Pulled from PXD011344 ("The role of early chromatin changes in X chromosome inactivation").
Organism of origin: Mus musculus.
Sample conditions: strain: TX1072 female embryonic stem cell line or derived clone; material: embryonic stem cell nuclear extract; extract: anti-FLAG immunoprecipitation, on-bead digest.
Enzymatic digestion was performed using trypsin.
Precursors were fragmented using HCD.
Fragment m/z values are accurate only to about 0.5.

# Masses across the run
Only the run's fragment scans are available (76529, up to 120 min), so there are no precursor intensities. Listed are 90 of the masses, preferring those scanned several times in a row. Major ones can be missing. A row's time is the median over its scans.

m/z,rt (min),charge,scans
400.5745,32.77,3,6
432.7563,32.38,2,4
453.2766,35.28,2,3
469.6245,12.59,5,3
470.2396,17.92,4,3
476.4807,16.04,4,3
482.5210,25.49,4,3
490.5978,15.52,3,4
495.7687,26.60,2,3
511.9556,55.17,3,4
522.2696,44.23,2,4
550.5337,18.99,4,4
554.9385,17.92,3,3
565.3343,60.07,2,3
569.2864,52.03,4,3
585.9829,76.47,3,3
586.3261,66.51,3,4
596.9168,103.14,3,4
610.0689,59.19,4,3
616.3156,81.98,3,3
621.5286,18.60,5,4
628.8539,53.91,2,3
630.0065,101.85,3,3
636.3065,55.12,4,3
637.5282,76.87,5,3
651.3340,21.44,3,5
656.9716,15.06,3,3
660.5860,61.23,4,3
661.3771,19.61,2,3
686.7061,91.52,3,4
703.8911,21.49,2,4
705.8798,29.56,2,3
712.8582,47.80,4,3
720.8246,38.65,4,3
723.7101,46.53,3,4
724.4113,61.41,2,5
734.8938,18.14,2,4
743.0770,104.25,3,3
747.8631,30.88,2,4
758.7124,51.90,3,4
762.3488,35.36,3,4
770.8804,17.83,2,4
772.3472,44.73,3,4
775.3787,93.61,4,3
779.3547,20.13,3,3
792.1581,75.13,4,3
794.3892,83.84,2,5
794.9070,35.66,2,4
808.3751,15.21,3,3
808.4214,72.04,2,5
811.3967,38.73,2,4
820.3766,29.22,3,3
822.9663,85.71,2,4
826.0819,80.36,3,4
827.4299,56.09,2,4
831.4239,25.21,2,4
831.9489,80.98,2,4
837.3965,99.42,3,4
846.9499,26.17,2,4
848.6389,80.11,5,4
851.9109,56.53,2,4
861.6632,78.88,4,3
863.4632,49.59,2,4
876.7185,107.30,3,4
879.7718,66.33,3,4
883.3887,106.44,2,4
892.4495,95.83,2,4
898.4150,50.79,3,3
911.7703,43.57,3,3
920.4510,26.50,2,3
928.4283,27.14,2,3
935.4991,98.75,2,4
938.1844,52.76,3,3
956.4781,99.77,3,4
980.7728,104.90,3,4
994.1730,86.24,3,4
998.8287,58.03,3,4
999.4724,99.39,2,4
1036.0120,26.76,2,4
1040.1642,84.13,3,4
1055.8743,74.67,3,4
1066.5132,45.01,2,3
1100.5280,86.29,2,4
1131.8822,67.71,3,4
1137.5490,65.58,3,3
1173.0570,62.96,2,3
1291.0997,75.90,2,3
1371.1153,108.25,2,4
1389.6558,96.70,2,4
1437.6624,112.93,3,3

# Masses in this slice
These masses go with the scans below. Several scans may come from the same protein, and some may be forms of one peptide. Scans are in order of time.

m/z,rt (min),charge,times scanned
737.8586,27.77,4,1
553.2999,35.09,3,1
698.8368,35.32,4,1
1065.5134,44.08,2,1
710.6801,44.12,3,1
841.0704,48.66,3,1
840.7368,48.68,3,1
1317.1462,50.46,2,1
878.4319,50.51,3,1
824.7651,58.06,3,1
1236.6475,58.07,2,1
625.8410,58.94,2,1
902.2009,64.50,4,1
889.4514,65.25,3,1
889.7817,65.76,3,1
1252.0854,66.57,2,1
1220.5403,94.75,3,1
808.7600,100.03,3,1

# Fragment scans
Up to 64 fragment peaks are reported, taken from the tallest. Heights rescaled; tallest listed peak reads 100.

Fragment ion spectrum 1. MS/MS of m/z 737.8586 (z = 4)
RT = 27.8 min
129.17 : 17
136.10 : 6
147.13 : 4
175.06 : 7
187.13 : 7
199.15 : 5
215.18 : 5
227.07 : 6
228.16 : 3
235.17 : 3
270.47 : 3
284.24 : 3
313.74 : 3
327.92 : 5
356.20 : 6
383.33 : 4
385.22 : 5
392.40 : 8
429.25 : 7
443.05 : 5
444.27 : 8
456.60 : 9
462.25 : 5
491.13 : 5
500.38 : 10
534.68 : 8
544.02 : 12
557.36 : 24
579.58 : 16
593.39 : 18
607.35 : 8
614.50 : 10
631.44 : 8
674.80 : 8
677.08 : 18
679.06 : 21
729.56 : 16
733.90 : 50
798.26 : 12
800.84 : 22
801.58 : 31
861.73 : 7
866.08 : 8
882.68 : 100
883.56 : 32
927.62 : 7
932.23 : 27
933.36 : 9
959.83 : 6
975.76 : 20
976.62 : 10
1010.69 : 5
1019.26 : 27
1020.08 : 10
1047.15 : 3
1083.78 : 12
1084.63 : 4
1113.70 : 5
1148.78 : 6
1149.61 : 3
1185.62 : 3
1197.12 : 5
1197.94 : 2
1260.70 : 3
ID: RASNKPEESSVYEDENSVASMPRPLR
Confidence: 0.99
Runners-up: n/a
Protein: Protein Shroom4 (Shroom4, Q1W617)
What each peak is: 175.06: y1, 385.22: y3, 927.62: y8, 1113.70: y10, 614.50: y11++, 679.06: y12++, 800.84: y14++, 882.68: y15++, 932.23: y16++, 975.76: y17++, 1019.26: y18++, 1083.78: y19++, 798.26: y21+++, 1260.70: y22++, 429.25: b4, 215.18: b4++, 557.36: b5, 327.92: b6++, 392.40: b7++, 456.60: b8++, 500.38: b9++, 544.02: b10++, 1185.62: b11, 593.39: b11++, 861.73: b15++, 1047.15: b19++, 129.17: a1, 674.80: b12++ or b18+++, 136.10: immonium Y

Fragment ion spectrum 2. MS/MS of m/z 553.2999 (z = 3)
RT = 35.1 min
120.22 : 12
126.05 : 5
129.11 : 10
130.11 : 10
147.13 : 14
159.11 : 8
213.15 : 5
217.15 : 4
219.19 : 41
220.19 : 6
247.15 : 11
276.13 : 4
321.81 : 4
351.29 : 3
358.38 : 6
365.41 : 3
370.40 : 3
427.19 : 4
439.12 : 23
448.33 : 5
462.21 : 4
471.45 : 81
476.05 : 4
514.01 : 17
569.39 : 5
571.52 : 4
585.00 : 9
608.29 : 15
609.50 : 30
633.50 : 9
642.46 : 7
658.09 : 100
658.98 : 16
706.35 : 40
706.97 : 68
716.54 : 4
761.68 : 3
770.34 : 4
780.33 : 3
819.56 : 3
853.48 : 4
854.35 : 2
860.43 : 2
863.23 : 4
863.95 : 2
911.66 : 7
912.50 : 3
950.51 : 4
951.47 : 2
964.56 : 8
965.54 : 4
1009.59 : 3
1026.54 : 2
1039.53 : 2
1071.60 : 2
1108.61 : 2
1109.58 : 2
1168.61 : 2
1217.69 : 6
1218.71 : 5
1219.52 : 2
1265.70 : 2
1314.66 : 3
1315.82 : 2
ID: VFPPPRPPPPNWEK
Confidence: 0.99
Runners-up: n/a
Protein: Protein Shroom4 (Shroom4, Q1W617)
What each peak is: 147.13: y1, 276.13: y2, 462.21: y3, 770.34: y6, 964.56: y8, 1217.69: y10, 609.50: y10++, 1314.66: y11, 658.09: y11++, 439.12: y11+++, 706.35: y12++, 471.45: y12+++, 247.15: b2, 129.11: y1-H2O, 219.19: a2, 120.22: immonium F, 159.11: immonium W, 965.54: y8 13C, 1218.71: y10 13C, 1315.82: y11 13C

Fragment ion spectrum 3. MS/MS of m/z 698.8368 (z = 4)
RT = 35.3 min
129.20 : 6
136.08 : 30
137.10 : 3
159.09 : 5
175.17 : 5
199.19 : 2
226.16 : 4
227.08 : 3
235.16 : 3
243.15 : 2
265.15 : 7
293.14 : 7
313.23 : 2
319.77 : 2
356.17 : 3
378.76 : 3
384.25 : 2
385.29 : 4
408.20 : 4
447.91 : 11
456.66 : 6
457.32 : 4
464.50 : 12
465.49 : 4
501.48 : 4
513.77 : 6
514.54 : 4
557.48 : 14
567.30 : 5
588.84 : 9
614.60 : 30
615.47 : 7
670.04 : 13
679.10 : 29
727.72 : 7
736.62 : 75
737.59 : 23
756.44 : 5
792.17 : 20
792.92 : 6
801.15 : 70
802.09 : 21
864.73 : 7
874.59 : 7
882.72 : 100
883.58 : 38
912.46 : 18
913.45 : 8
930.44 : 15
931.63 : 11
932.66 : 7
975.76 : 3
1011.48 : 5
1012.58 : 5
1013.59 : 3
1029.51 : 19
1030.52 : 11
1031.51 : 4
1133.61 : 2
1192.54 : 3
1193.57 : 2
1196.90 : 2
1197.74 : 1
Relative to scan 1, this peptide measures about 156.09 Da lighter. The peaks in common include that scan's y1, y3, y11++, y12++, y14++, y15++ and y17++. Moved by the same mass, divided by the ion's charge: scan 1's b8++ to 378.76 (b7++ here), b11 to 1029.51 (b10 here).
ID: ASNKPEESSVYEDENSVASMPRPLR
Confidence: 0.99
Runners-up: n/a
Protein: Protein Shroom4 (Shroom4, Q1W617)
What each peak is: 175.17: y1, 385.29: y3, 464.50: y8++, 513.77: y9++, 557.48: y10++, 614.60: y11++, 679.10: y12++, 736.62: y13++, 801.15: y14++, 882.72: y15++, 588.84: y15+++, 975.76: y17++, 1196.90: y21++, 159.09: b2, 756.44: b7, 378.76: b7++, 930.44: b9, 1029.51: b10, 1192.54: b11, 670.04: y12-H2O++, 912.46: b9-H2O, 1011.48: b10-H2O, 792.17: y14-H2O++ or y21-H2O+++, 136.08: immonium Y, 913.45: b9-H2O 13C, 931.63: b9 13C, 1030.52: b10 13C, 1193.57: b11 13C

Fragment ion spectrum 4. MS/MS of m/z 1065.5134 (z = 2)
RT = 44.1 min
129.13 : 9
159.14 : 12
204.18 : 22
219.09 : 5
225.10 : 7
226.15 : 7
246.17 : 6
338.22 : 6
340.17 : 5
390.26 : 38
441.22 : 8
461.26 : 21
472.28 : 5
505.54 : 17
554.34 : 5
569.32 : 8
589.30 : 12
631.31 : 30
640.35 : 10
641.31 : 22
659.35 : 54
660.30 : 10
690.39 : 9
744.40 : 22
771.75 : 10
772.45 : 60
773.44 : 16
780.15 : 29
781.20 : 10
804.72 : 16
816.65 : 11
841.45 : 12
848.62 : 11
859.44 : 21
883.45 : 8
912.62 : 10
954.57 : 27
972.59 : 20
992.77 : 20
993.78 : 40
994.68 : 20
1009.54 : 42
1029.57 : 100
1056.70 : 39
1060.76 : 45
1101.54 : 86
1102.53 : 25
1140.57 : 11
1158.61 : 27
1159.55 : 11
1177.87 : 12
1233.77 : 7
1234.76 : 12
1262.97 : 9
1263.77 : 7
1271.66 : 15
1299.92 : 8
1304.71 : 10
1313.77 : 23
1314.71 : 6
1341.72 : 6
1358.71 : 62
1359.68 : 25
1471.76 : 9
ID: AFSESHISLEPQNTQAWGK
Confidence: 0.99
Runners-up: n/a
Protein: Protein Shroom4 (Shroom4, Q1W617)
What each peak is: 204.18: y2, 390.26: y3, 461.26: y4, 589.30: y5, 690.39: y6, 1029.57: y9, 1158.61: y10, 1271.66: y11, 1358.71: y12, 1471.76: y13, 848.62: y15++, 219.09: b2, 659.35: b6, 772.45: b7, 859.44: b8, 972.59: b9, 1101.54: b10, 129.13: y1-H2O, 1140.57: y10-H2O, 1341.72: y12-NH3, 641.31: b6-H2O, 841.45: b8-H2O, 954.57: b9-H2O, 631.31: a6, 744.40: a7, 1056.70: precursor-H2O++, 159.14: immonium W, 660.30: b6 13C, 773.44: b7 13C, 1102.53: b10 13C, 1159.55: y10 13C, 1359.68: y12 13C

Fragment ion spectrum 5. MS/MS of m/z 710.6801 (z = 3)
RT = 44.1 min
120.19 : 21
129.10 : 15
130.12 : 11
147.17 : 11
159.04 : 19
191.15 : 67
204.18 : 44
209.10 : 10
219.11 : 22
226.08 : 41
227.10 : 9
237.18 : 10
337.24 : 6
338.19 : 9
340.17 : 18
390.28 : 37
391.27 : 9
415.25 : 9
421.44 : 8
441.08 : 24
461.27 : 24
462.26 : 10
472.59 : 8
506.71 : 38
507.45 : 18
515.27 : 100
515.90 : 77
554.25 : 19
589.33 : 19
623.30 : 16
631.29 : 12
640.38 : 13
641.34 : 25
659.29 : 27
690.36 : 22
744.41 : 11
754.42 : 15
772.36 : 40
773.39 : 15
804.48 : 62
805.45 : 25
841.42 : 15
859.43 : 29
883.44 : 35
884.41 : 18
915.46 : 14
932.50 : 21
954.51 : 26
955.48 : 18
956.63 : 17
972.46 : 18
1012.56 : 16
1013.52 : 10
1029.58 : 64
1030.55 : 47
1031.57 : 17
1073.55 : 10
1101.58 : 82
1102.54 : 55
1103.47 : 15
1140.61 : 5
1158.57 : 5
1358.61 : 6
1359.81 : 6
The same neutral mass as scan 4, in a different charge state and at about the same time. The peaks in common include scan 4's y2, y3, y4, y5, y6, y9, y10 and y12.
ID: AFSESHISLEPQNTQAWGK
Confidence: 0.99
Runners-up: n/a
Protein: Protein Shroom4 (Shroom4, Q1W617)
What each peak is: 147.17: y1, 204.18: y2, 390.28: y3, 461.27: y4, 589.33: y5, 690.36: y6, 804.48: y7, 932.50: y8, 1029.58: y9, 515.27: y9++, 1158.57: y10, 1358.61: y12, 219.11: b2, 659.29: b6, 772.36: b7, 859.43: b8, 972.46: b9, 1101.58: b10, 129.10: y1-H2O, 915.46: y8-NH3, 1012.56: y9-NH3, 1140.61: y10-H2O, 641.34: b6-H2O, 754.42: b7-H2O, 841.42: b8-H2O, 421.44: b8-H2O++, 954.51: b9-H2O, 191.15: a2, 631.29: a6, 744.41: a7, 120.19: immonium F, 159.04: immonium W, 391.27: y3 13C, 462.26: y4 13C, 773.39: b7 13C, 805.45: y7 13C, 955.48: b9-H2O 13C, 1013.52: y9-NH3 13C, 1030.55: y9 13C, 1102.54: b10 13C

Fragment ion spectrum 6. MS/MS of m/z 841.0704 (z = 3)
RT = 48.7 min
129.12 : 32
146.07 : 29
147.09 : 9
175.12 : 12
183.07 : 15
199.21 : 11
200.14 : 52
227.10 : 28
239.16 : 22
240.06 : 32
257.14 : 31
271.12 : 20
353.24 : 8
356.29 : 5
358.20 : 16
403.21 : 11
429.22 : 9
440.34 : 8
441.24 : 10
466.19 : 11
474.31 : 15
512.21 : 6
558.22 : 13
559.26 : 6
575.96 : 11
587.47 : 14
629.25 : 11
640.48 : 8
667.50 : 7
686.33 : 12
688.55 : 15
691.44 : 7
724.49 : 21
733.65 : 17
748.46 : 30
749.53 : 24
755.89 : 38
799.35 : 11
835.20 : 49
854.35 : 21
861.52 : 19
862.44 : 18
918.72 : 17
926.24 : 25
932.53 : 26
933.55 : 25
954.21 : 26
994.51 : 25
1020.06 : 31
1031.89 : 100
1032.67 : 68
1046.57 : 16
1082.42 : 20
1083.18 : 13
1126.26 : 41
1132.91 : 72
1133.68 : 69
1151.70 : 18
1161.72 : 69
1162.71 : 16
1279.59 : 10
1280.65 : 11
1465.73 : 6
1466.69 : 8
ID: QQPEMAEAGLGEEGVDYELAQKK at M+1
Confidence: 0.99
Runners-up: n/a
Protein: Protein Shroom4 (Shroom4, Q1W617)
What each peak is: 403.21: y3, 474.31: y4, 587.47: y5, 440.34: y7++, 994.51: y8, 575.96: y10++, 1279.59: y11, 640.48: y11++, 1465.73: y13, 733.65: y13++, 854.35: y16++, 918.72: y17++, 954.21: y18++, 1132.91: y21++, 257.14: b2, 861.52: y7-H2O, 724.49: y13-H2O++, 239.16: b2-H2O, 240.06: b2-NH3, 466.19: b4-NH3, 667.50: b6-H2O, 129.12: y1-H2O or b2++

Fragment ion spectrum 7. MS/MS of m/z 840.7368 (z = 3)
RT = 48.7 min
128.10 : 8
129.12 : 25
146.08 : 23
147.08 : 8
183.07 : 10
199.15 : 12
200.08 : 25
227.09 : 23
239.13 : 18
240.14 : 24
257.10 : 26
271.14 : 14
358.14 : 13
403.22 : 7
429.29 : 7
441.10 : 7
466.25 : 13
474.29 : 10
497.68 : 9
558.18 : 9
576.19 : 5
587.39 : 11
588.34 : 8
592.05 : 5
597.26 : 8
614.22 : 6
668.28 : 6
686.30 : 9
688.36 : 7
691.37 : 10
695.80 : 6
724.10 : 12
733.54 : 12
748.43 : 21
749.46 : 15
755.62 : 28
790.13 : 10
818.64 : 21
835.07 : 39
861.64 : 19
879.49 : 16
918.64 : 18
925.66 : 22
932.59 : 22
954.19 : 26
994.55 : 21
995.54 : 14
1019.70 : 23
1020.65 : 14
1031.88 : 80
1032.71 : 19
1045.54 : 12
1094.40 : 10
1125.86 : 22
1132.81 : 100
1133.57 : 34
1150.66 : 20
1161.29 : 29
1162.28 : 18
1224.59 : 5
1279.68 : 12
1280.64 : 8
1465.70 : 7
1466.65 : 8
ID: QQPEMAEAGLGEEGVDYELAQKK
Confidence: 0.99
Runners-up: n/a
Protein: Protein Shroom4 (Shroom4, Q1W617)
What each peak is: 403.22: y3, 474.29: y4, 587.39: y5, 879.49: y7, 994.55: y8, 1150.66: y10, 576.19: y10++, 1279.68: y11, 1465.70: y13, 733.54: y13++, 790.13: y14++, 818.64: y15++, 918.64: y17++, 954.19: y18++, 1019.70: y19++, 1132.81: y21++, 257.10: b2, 614.22: b5, 686.30: b13++, 695.80: y12-H2O++, 239.13: b2-H2O, 240.14: b2-NH3, 466.25: b4-NH3, 597.26: b5-NH3, 668.28: b6-NH3, 1224.59: b12-NH3, 129.12: y1-H2O or b2++, 835.07: precursor-H2O+++, 995.54: y8 13C, 1280.64: y11 13C, 1466.65: y13 13C

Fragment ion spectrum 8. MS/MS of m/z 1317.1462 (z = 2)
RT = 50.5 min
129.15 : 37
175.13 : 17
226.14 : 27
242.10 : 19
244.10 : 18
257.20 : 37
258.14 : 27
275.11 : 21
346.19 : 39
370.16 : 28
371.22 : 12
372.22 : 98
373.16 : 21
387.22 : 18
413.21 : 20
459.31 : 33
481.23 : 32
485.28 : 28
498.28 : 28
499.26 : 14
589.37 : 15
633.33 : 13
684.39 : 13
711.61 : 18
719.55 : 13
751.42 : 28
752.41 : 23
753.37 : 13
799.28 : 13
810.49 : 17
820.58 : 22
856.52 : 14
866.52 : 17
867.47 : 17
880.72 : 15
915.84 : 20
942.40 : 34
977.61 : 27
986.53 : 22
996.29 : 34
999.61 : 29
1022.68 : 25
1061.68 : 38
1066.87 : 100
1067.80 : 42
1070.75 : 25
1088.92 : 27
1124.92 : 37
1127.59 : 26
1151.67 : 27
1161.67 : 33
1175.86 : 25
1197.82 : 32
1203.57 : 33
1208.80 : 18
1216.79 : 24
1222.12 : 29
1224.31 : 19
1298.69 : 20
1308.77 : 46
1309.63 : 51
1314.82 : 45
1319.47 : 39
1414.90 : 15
ID: LKQQPEMAEAGLGEEGVDYELAQK
Confidence: 0.90
Runners-up: n/a
Protein: Protein Shroom4 (Shroom4, Q1W617)
What each peak is: 275.11: y2, 346.19: y3, 459.31: y4, 751.42: y6, 866.52: y7, 1151.67: y10, 242.10: b2, 370.16: b3, 498.28: b4, 129.15: y1-H2O, 257.20: y2-H2O, 481.23: b4-NH3

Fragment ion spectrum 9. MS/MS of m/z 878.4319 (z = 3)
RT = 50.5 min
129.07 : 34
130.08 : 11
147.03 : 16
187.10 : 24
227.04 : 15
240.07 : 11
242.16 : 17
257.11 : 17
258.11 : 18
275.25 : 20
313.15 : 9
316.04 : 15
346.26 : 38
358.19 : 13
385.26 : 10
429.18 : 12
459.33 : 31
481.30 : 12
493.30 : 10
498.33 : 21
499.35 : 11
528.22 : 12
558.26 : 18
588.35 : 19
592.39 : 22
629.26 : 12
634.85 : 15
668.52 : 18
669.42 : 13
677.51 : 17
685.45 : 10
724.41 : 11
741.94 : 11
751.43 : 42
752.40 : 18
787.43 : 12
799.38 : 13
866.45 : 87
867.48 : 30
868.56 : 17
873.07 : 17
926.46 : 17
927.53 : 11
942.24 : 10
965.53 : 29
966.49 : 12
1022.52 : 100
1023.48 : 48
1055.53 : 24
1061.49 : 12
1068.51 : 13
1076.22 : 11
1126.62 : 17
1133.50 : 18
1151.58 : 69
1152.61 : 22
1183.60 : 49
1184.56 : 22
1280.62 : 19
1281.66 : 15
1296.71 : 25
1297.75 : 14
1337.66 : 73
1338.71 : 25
Same neutral mass as scan 8, in a different charge state and at about the same time. Recurring here: scan 8's b2, b4, y2, y3, y4, y6, y7 and y10.
ID: LKQQPEMAEAGLGEEGVDYELAQK
Confidence: 0.99
Runners-up: n/a
Protein: Protein Shroom4 (Shroom4, Q1W617)
What each peak is: 147.03: y1, 275.25: y2, 346.26: y3, 459.33: y4, 588.35: y5, 751.43: y6, 866.45: y7, 965.53: y8, 1022.52: y9, 1151.58: y10, 1280.62: y11, 1337.66: y12, 1068.51: y20++, 242.16: b2, 498.33: b4, 724.41: b6, 926.46: b8, 1055.53: b9, 528.22: b9++, 1126.62: b10, 1183.60: b11, 592.39: b11++, 1296.71: b12, 677.51: b13++, 741.94: b14++, 942.24: b18++, 129.07: y1-H2O, 481.30: b4-NH3, 668.52: b13-H2O++, 752.40: y6 13C, 867.48: y7 13C, 927.53: b8 13C, 966.49: y8 13C, 1152.61: y10 13C, 1184.56: b11 13C, 1281.66: y11 13C, 1297.75: b12 13C, 1338.71: y12 13C

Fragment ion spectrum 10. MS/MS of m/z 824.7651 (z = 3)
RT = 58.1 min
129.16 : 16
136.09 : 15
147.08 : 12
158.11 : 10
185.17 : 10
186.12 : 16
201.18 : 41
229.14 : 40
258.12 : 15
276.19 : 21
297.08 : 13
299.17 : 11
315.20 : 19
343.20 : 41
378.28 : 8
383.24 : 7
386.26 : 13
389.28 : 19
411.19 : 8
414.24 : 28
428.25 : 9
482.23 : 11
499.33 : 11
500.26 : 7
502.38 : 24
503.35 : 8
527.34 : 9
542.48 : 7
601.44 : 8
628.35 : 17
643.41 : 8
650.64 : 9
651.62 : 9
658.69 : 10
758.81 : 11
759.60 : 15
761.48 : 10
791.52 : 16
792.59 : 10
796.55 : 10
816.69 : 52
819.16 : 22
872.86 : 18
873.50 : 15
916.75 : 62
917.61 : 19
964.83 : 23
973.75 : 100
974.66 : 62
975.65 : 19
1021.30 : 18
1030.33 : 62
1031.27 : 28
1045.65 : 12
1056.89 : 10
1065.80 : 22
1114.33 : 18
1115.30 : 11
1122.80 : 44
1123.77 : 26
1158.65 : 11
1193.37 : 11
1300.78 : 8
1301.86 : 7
ID: VENALNSIDSESNQEKLVLIEK
Confidence: 0.99
Runners-up: n/a
Protein: Protein Shroom4 (Shroom4, Q1W617)
What each peak is: 147.08: y1, 276.19: y2, 389.28: y3, 502.38: y4, 601.44: y5, 1300.78: y11, 758.81: y13++, 816.69: y14++, 872.86: y15++, 916.75: y16++, 973.75: y17++, 1030.33: y18++, 1065.80: y19++, 1122.80: y20++, 229.14: b2, 343.20: b3, 414.24: b4, 527.34: b5, 129.16: y1-H2O, 201.18: a2, 315.20: a3, 386.26: a4, 499.33: a5, 819.16: precursor-H2O+++, 503.35: y4 13C, 1301.86: y11 13C

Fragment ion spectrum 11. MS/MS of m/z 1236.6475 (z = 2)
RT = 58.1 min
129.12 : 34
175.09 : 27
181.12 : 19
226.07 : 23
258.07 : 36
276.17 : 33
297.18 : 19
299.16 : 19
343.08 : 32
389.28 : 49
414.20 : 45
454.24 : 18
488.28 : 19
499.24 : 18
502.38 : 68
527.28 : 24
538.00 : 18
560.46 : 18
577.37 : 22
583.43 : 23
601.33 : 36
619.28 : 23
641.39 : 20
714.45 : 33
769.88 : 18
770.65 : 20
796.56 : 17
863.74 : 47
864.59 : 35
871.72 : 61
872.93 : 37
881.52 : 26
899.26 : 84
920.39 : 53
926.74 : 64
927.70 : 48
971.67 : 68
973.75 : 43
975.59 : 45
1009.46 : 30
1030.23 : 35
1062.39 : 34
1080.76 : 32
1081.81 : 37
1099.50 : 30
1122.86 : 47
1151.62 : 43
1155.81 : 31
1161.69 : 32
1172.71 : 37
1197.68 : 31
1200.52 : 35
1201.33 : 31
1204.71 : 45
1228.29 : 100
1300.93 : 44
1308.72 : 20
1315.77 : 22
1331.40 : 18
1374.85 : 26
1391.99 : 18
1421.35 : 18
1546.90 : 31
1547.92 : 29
The same neutral mass as scan 10, at another charge and at about the same time. The peaks in common include that scan's y2, y3, y4, y5, y11, y17++, y18++ and y20++.
ID: VENALNSIDSESNQEKLVLIEK
Confidence: 0.99
Runners-up: n/a
Protein: Protein Shroom4 (Shroom4, Q1W617)
What each peak is: 276.17: y2, 389.28: y3, 502.38: y4, 601.33: y5, 714.45: y6, 971.67: y8, 1300.93: y11, 973.75: y17++, 1030.23: y18++, 1122.86: y20++, 343.08: b3, 414.20: b4, 527.28: b5, 641.39: b6, 1172.71: b11, 129.12: y1-H2O, 583.43: y5-H2O, 499.24: a5

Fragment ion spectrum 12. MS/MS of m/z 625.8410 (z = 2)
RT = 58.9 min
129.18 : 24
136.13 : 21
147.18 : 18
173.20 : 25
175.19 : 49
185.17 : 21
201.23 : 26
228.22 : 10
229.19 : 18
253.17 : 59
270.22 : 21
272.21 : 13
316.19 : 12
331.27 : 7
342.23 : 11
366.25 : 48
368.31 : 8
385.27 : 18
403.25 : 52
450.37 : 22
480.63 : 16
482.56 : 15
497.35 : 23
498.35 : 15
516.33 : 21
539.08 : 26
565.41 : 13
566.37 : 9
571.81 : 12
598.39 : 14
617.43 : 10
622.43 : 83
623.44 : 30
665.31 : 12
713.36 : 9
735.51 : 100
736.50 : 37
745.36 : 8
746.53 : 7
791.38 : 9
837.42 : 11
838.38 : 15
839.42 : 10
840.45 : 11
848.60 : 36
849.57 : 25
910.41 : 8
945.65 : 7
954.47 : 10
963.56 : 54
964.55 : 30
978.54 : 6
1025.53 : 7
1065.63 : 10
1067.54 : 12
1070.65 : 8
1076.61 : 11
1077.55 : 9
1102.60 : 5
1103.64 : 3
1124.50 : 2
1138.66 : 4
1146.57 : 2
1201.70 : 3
ID: SSLDILGDFKR
Confidence: 0.99
Runners-up: n/a
Protein: Protein Shroom4 (Shroom4, Q1W617)
What each peak is: 450.37: y3, 565.41: y4, 622.43: y5, 735.51: y6, 368.31: y6++, 848.60: y7, 963.56: y8, 482.56: y8++, 403.25: b4, 516.33: b5, 945.65: y8-H2O, 1146.57: y10-NH3, 270.22: b3-H2O, 385.27: b4-H2O, 147.18: a2, 175.19: y1 or b2, 539.08: y9++ or b10++, 1076.61: b10 or y9, 623.44: y5 13C, 736.50: y6 13C, 849.57: y7 13C, 964.55: y8 13C

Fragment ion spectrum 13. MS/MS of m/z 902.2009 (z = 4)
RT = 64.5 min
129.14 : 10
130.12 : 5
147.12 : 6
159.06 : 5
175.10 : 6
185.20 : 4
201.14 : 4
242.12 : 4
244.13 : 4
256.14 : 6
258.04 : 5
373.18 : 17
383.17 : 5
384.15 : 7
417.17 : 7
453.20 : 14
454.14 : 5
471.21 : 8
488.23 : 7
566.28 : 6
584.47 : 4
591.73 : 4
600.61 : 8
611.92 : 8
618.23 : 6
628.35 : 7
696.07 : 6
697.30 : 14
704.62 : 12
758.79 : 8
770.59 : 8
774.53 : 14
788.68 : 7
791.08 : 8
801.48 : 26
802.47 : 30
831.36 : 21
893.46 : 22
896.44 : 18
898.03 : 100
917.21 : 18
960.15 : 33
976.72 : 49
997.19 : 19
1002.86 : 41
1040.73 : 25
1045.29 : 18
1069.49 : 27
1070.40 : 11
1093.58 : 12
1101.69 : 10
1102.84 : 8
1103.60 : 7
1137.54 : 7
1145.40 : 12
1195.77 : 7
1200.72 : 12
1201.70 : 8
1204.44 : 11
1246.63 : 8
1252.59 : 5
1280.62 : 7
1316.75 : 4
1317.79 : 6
ID: QGSQSLQEQEAFALHPSNFVPPVRGCTVPQPEK
Confidence: 0.90
Runners-up: n/a
Protein: Protein Shroom4 (Shroom4, Q1W617)
What each peak is: 147.12: y1, 373.18: y3, 697.30: y6, 704.62: y13++, 976.72: y18++, 1045.29: y19++, 1101.69: y20++, 831.36: y23+++, 917.21: y25+++, 960.15: y26+++, 1002.86: y27+++, 1069.49: y29+++, 488.23: b5, 129.14: y1-H2O, 1195.77: y11-H2O, 256.14: b3-NH3, 383.17: b4-H2O, 384.15: b4-NH3, 471.21: b5-NH3, 1246.63: b23++ or y23++, 898.03: precursor-H2O++++

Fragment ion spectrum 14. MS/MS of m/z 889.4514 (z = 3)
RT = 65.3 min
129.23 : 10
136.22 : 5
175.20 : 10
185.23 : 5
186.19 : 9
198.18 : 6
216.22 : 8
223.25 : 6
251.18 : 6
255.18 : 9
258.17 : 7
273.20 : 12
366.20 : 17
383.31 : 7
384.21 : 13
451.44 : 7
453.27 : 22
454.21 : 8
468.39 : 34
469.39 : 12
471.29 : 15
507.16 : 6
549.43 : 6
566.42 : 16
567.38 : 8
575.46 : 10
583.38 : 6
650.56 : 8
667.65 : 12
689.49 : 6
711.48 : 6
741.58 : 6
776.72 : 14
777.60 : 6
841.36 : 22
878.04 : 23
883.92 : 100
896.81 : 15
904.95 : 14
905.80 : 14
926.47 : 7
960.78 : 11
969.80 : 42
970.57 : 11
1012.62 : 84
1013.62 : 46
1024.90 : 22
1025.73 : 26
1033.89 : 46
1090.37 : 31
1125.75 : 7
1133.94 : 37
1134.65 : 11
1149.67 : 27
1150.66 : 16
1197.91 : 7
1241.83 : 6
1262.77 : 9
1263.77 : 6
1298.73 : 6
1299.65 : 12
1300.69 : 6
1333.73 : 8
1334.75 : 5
ID: QGSQSLQEQEAFALHPSNFVPPVR
Confidence: 0.99
Runners-up: n/a
Protein: Protein Shroom4 (Shroom4, Q1W617)
What each peak is: 175.20: y1, 468.39: y4, 1012.62: y9, 1149.67: y10, 575.46: y10++, 1262.77: y11, 776.72: y14++, 904.95: y16++, 969.80: y17++, 1033.89: y18++, 689.49: y18+++, 1090.37: y19++, 1133.94: y20++, 1197.91: y21++, 186.19: b2, 273.20: b3, 451.44: y4-NH3, 549.43: y5-H2O, 960.78: y17-H2O++, 255.18: b3-H2O, 383.31: b4-H2O, 384.21: b4-NH3, 471.29: b5-NH3, 583.38: b6-H2O, 711.48: b7-H2O, 667.65: y12++ or b12++, 841.36: y15++ or b8-NH3, 1333.73: y12 or b12, 883.92: precursor-H2O+++, 469.39: y4 13C, 1013.62: y9 13C, 1150.66: y10 13C, 1263.77: y11 13C

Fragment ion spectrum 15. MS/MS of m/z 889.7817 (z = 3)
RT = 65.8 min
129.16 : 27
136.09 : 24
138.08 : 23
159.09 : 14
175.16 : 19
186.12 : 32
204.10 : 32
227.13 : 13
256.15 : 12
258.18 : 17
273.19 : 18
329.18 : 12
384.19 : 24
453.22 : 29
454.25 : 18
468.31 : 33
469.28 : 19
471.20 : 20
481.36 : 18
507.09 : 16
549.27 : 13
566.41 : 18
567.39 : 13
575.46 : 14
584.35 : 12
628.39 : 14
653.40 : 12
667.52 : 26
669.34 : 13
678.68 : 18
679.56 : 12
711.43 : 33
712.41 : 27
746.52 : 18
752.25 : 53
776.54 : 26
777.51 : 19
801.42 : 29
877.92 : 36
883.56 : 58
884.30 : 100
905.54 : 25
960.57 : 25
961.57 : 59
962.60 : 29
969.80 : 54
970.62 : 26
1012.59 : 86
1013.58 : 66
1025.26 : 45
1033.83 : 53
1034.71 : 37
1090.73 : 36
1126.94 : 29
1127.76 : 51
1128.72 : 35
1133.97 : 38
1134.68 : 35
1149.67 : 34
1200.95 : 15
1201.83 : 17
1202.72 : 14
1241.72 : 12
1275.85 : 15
Relative to scan 14, this peptide measures about 0.99 Da heavier. The peaks in common include scan 14's y9, y10, y10++, y14++, y17++, y18++, y19++ and y20++.
ID: QGSQSLQEQ[Deamidated]EAFALHPSNFVPPVR
Confidence: 0.75
Runners-up: QGSQSLQEQEAFALHPSNFVPPVR at M+1 (prob. 0.10)
Protein: Protein Shroom4 (Shroom4, Q1W617), if the peptide is right
What each peak is for the first candidate: 175.16: y1, 468.31: y4, 1012.59: y9, 507.09: y9++, 1149.67: y10, 575.46: y10++, 667.52: y12++, 776.54: y14++, 905.54: y16++, 969.80: y17++, 1033.83: y18++, 1090.73: y19++, 1133.97: y20++, 1241.72: y22++, 186.12: b2, 273.19: b3, 384.19: b4-NH3, 471.20: b5-NH3, 584.35: b6-NH3, 711.43: b7-H2O, 256.15: b3-NH3 or y2-H2O, 1013.58: y9 13C

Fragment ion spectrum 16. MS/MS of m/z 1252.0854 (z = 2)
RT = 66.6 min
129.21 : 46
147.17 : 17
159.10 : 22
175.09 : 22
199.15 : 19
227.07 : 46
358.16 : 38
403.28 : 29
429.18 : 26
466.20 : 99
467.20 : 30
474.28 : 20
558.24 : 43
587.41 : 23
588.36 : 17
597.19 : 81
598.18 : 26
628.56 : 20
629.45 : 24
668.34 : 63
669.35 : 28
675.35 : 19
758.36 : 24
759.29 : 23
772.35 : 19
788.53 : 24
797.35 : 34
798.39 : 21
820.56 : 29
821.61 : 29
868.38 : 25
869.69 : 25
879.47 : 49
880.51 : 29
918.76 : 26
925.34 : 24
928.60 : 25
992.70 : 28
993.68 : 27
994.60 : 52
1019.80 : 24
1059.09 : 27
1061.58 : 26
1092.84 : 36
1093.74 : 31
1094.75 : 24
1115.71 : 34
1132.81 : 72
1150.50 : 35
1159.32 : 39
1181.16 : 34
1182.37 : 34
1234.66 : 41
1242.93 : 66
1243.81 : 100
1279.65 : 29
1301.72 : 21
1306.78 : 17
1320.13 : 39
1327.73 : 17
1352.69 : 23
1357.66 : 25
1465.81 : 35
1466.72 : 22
Relative to scan 7, this peptide measures about 17.03 Da lighter. Recurring here: scan 7's y7, y8, y10, y11, y13, y17++, y19++ and y21++. Moved by the same mass: scan 7's b5 to 597.19.
ID: [Gln->pyro-Glu]-QQPEMAEAGLGEEGVDYELAQKK
Confidence: 0.99
Runners-up: n/a
Protein: Protein Shroom4 (Shroom4, Q1W617)
What each peak is: 147.17: y1, 403.28: y3, 474.28: y4, 587.41: y5, 879.47: y7, 994.60: y8, 1150.50: y10, 1279.65: y11, 1465.81: y13, 918.76: y17++, 1019.80: y19++, 1132.81: y21++, 466.20: b4, 597.19: b5, 668.34: b6, 797.35: b7, 868.38: b8, 925.34: b9, 129.21: y1-H2O, 1242.93: precursor-H2O++, 467.20: b4 13C, 598.18: b5 13C, 669.35: b6 13C, 798.39: b7 13C, 880.51: y7 13C, 1466.72: y13 13C

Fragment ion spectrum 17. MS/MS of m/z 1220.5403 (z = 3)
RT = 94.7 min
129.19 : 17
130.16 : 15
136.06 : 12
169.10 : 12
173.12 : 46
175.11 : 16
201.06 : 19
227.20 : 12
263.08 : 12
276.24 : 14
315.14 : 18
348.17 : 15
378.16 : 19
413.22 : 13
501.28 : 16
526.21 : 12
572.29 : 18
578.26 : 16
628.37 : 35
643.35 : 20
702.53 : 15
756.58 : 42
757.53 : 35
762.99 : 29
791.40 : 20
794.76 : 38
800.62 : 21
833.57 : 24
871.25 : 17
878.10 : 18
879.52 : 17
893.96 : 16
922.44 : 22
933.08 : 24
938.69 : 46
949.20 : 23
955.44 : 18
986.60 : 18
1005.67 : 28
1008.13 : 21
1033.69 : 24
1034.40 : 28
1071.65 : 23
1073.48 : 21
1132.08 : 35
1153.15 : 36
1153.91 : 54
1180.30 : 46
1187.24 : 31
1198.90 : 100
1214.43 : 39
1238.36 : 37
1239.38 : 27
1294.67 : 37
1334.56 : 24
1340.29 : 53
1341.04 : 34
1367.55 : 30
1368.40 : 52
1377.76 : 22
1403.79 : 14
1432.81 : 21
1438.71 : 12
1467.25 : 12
ID: TVM[Oxidation]DDFAQFLDTCCKAADKDTCFSTEGPNLVTR at M+1
Confidence: 0.70
Runners-up: TVM[Oxidation]DDFAQ[Deamidated]FLDTCCKAADKDTCFSTEGPNLVTR (prob. 0.20)
Protein: Albumin (Alb, P07724)
What each peak is for the first candidate: 175.11: y1, 276.24: y2, 756.58: y7, 986.60: y9, 1073.48: y10, 1180.30: y22++, 1238.36: y23++, 1294.67: y24++, 1368.40: y25++, 955.44: y26+++, 1153.91: y31+++, 201.06: b2, 348.17: b3, 578.26: b5, 938.69: b17++, 173.12: a2, 1214.43: precursor-H2O+++

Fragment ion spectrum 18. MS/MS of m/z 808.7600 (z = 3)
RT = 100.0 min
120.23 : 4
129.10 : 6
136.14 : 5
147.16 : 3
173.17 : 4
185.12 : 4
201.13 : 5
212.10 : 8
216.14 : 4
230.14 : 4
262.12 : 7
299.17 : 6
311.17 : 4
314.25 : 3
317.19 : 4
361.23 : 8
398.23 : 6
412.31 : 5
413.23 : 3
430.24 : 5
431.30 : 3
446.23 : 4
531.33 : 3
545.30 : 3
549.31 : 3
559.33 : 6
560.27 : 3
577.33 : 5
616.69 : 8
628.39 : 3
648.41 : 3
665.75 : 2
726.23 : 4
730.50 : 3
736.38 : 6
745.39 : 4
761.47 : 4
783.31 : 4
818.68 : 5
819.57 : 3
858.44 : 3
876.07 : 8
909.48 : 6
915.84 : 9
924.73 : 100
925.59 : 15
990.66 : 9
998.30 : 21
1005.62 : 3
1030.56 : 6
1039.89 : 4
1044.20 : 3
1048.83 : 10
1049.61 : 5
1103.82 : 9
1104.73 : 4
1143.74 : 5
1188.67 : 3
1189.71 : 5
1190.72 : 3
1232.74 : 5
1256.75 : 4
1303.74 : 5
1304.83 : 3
ID: LSQTFPNADFAEITKLATDLTK
Confidence: 0.99
Runners-up: n/a
Protein: Albumin (Alb, P07724)
What each peak is: 147.16: y1, 361.23: y3, 648.41: y6, 761.47: y7, 990.66: y9, 1232.74: y11, 1303.74: y12, 876.07: y16++, 998.30: y18++, 1048.83: y19++, 201.13: b2, 430.24: b4, 129.10: y1-H2O, 230.14: y2-H2O, 311.17: b3-H2O, 173.17: a2, 549.31: a5, 616.69: y17+++ or y11++, 924.73: y17++ or b17++, 1103.82: y10 or y20-H2O++, 120.23: immonium F, 1304.83: y12 13C

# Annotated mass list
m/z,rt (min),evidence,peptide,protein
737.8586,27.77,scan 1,RASNKPEESSVYEDENSVASMPRPLR,Shroom4
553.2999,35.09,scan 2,VFPPPRPPPPNWEK,Shroom4
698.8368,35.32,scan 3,ASNKPEESSVYEDENSVASMPRPLR,Shroom4
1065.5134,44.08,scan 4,AFSESHISLEPQNTQAWGK,Shroom4
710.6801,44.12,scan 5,AFSESHISLEPQNTQAWGK,Shroom4
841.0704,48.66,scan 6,QQPEMAEAGLGEEGVDYELAQKK at M+1,Shroom4
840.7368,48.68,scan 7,QQPEMAEAGLGEEGVDYELAQKK,Shroom4
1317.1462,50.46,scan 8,LKQQPEMAEAGLGEEGVDYELAQK,Shroom4
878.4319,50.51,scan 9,LKQQPEMAEAGLGEEGVDYELAQK,Shroom4
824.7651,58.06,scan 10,VENALNSIDSESNQEKLVLIEK,Shroom4
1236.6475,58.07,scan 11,VENALNSIDSESNQEKLVLIEK,Shroom4
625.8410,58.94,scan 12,SSLDILGDFKR,Shroom4
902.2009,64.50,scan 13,QGSQSLQEQEAFALHPSNFVPPVRGCTVPQPEK,Shroom4
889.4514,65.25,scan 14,QGSQSLQEQEAFALHPSNFVPPVR,Shroom4
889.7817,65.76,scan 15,QGSQSLQEQ[Deamidated]EAFALHPSNFVPPVR (uncertain),"Shroom4, if the peptide is right"
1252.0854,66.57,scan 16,[Gln->pyro-Glu]-QQPEMAEAGLGEEGVDYELAQKK,Shroom4
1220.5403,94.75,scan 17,TVM[Oxidation]DDFAQFLDTCCKAADKDTCFSTEGPNLVTR at M+1 (uncertain),Alb
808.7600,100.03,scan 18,LSQTFPNADFAEITKLATDLTK,Alb

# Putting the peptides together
- Scans 1, 2, 3, 4, 5, 6, 7, 8, 9, 10, 11, 12, 13, 14 and 16: 10 peptides of Protein Shroom4 (Shroom4, Q1W617). These scans cover residues 1010-1045, 1048-1066, 1089-1102, 1179-1211, 1272-1296 and 1371-1392 of its 1475 residues. Scan 15 may belong here too.
- Scans 17 and 18: 2 peptides of Albumin (Alb, P07724). These scans cover residues 243-264 and 570-602 of its 608 residues.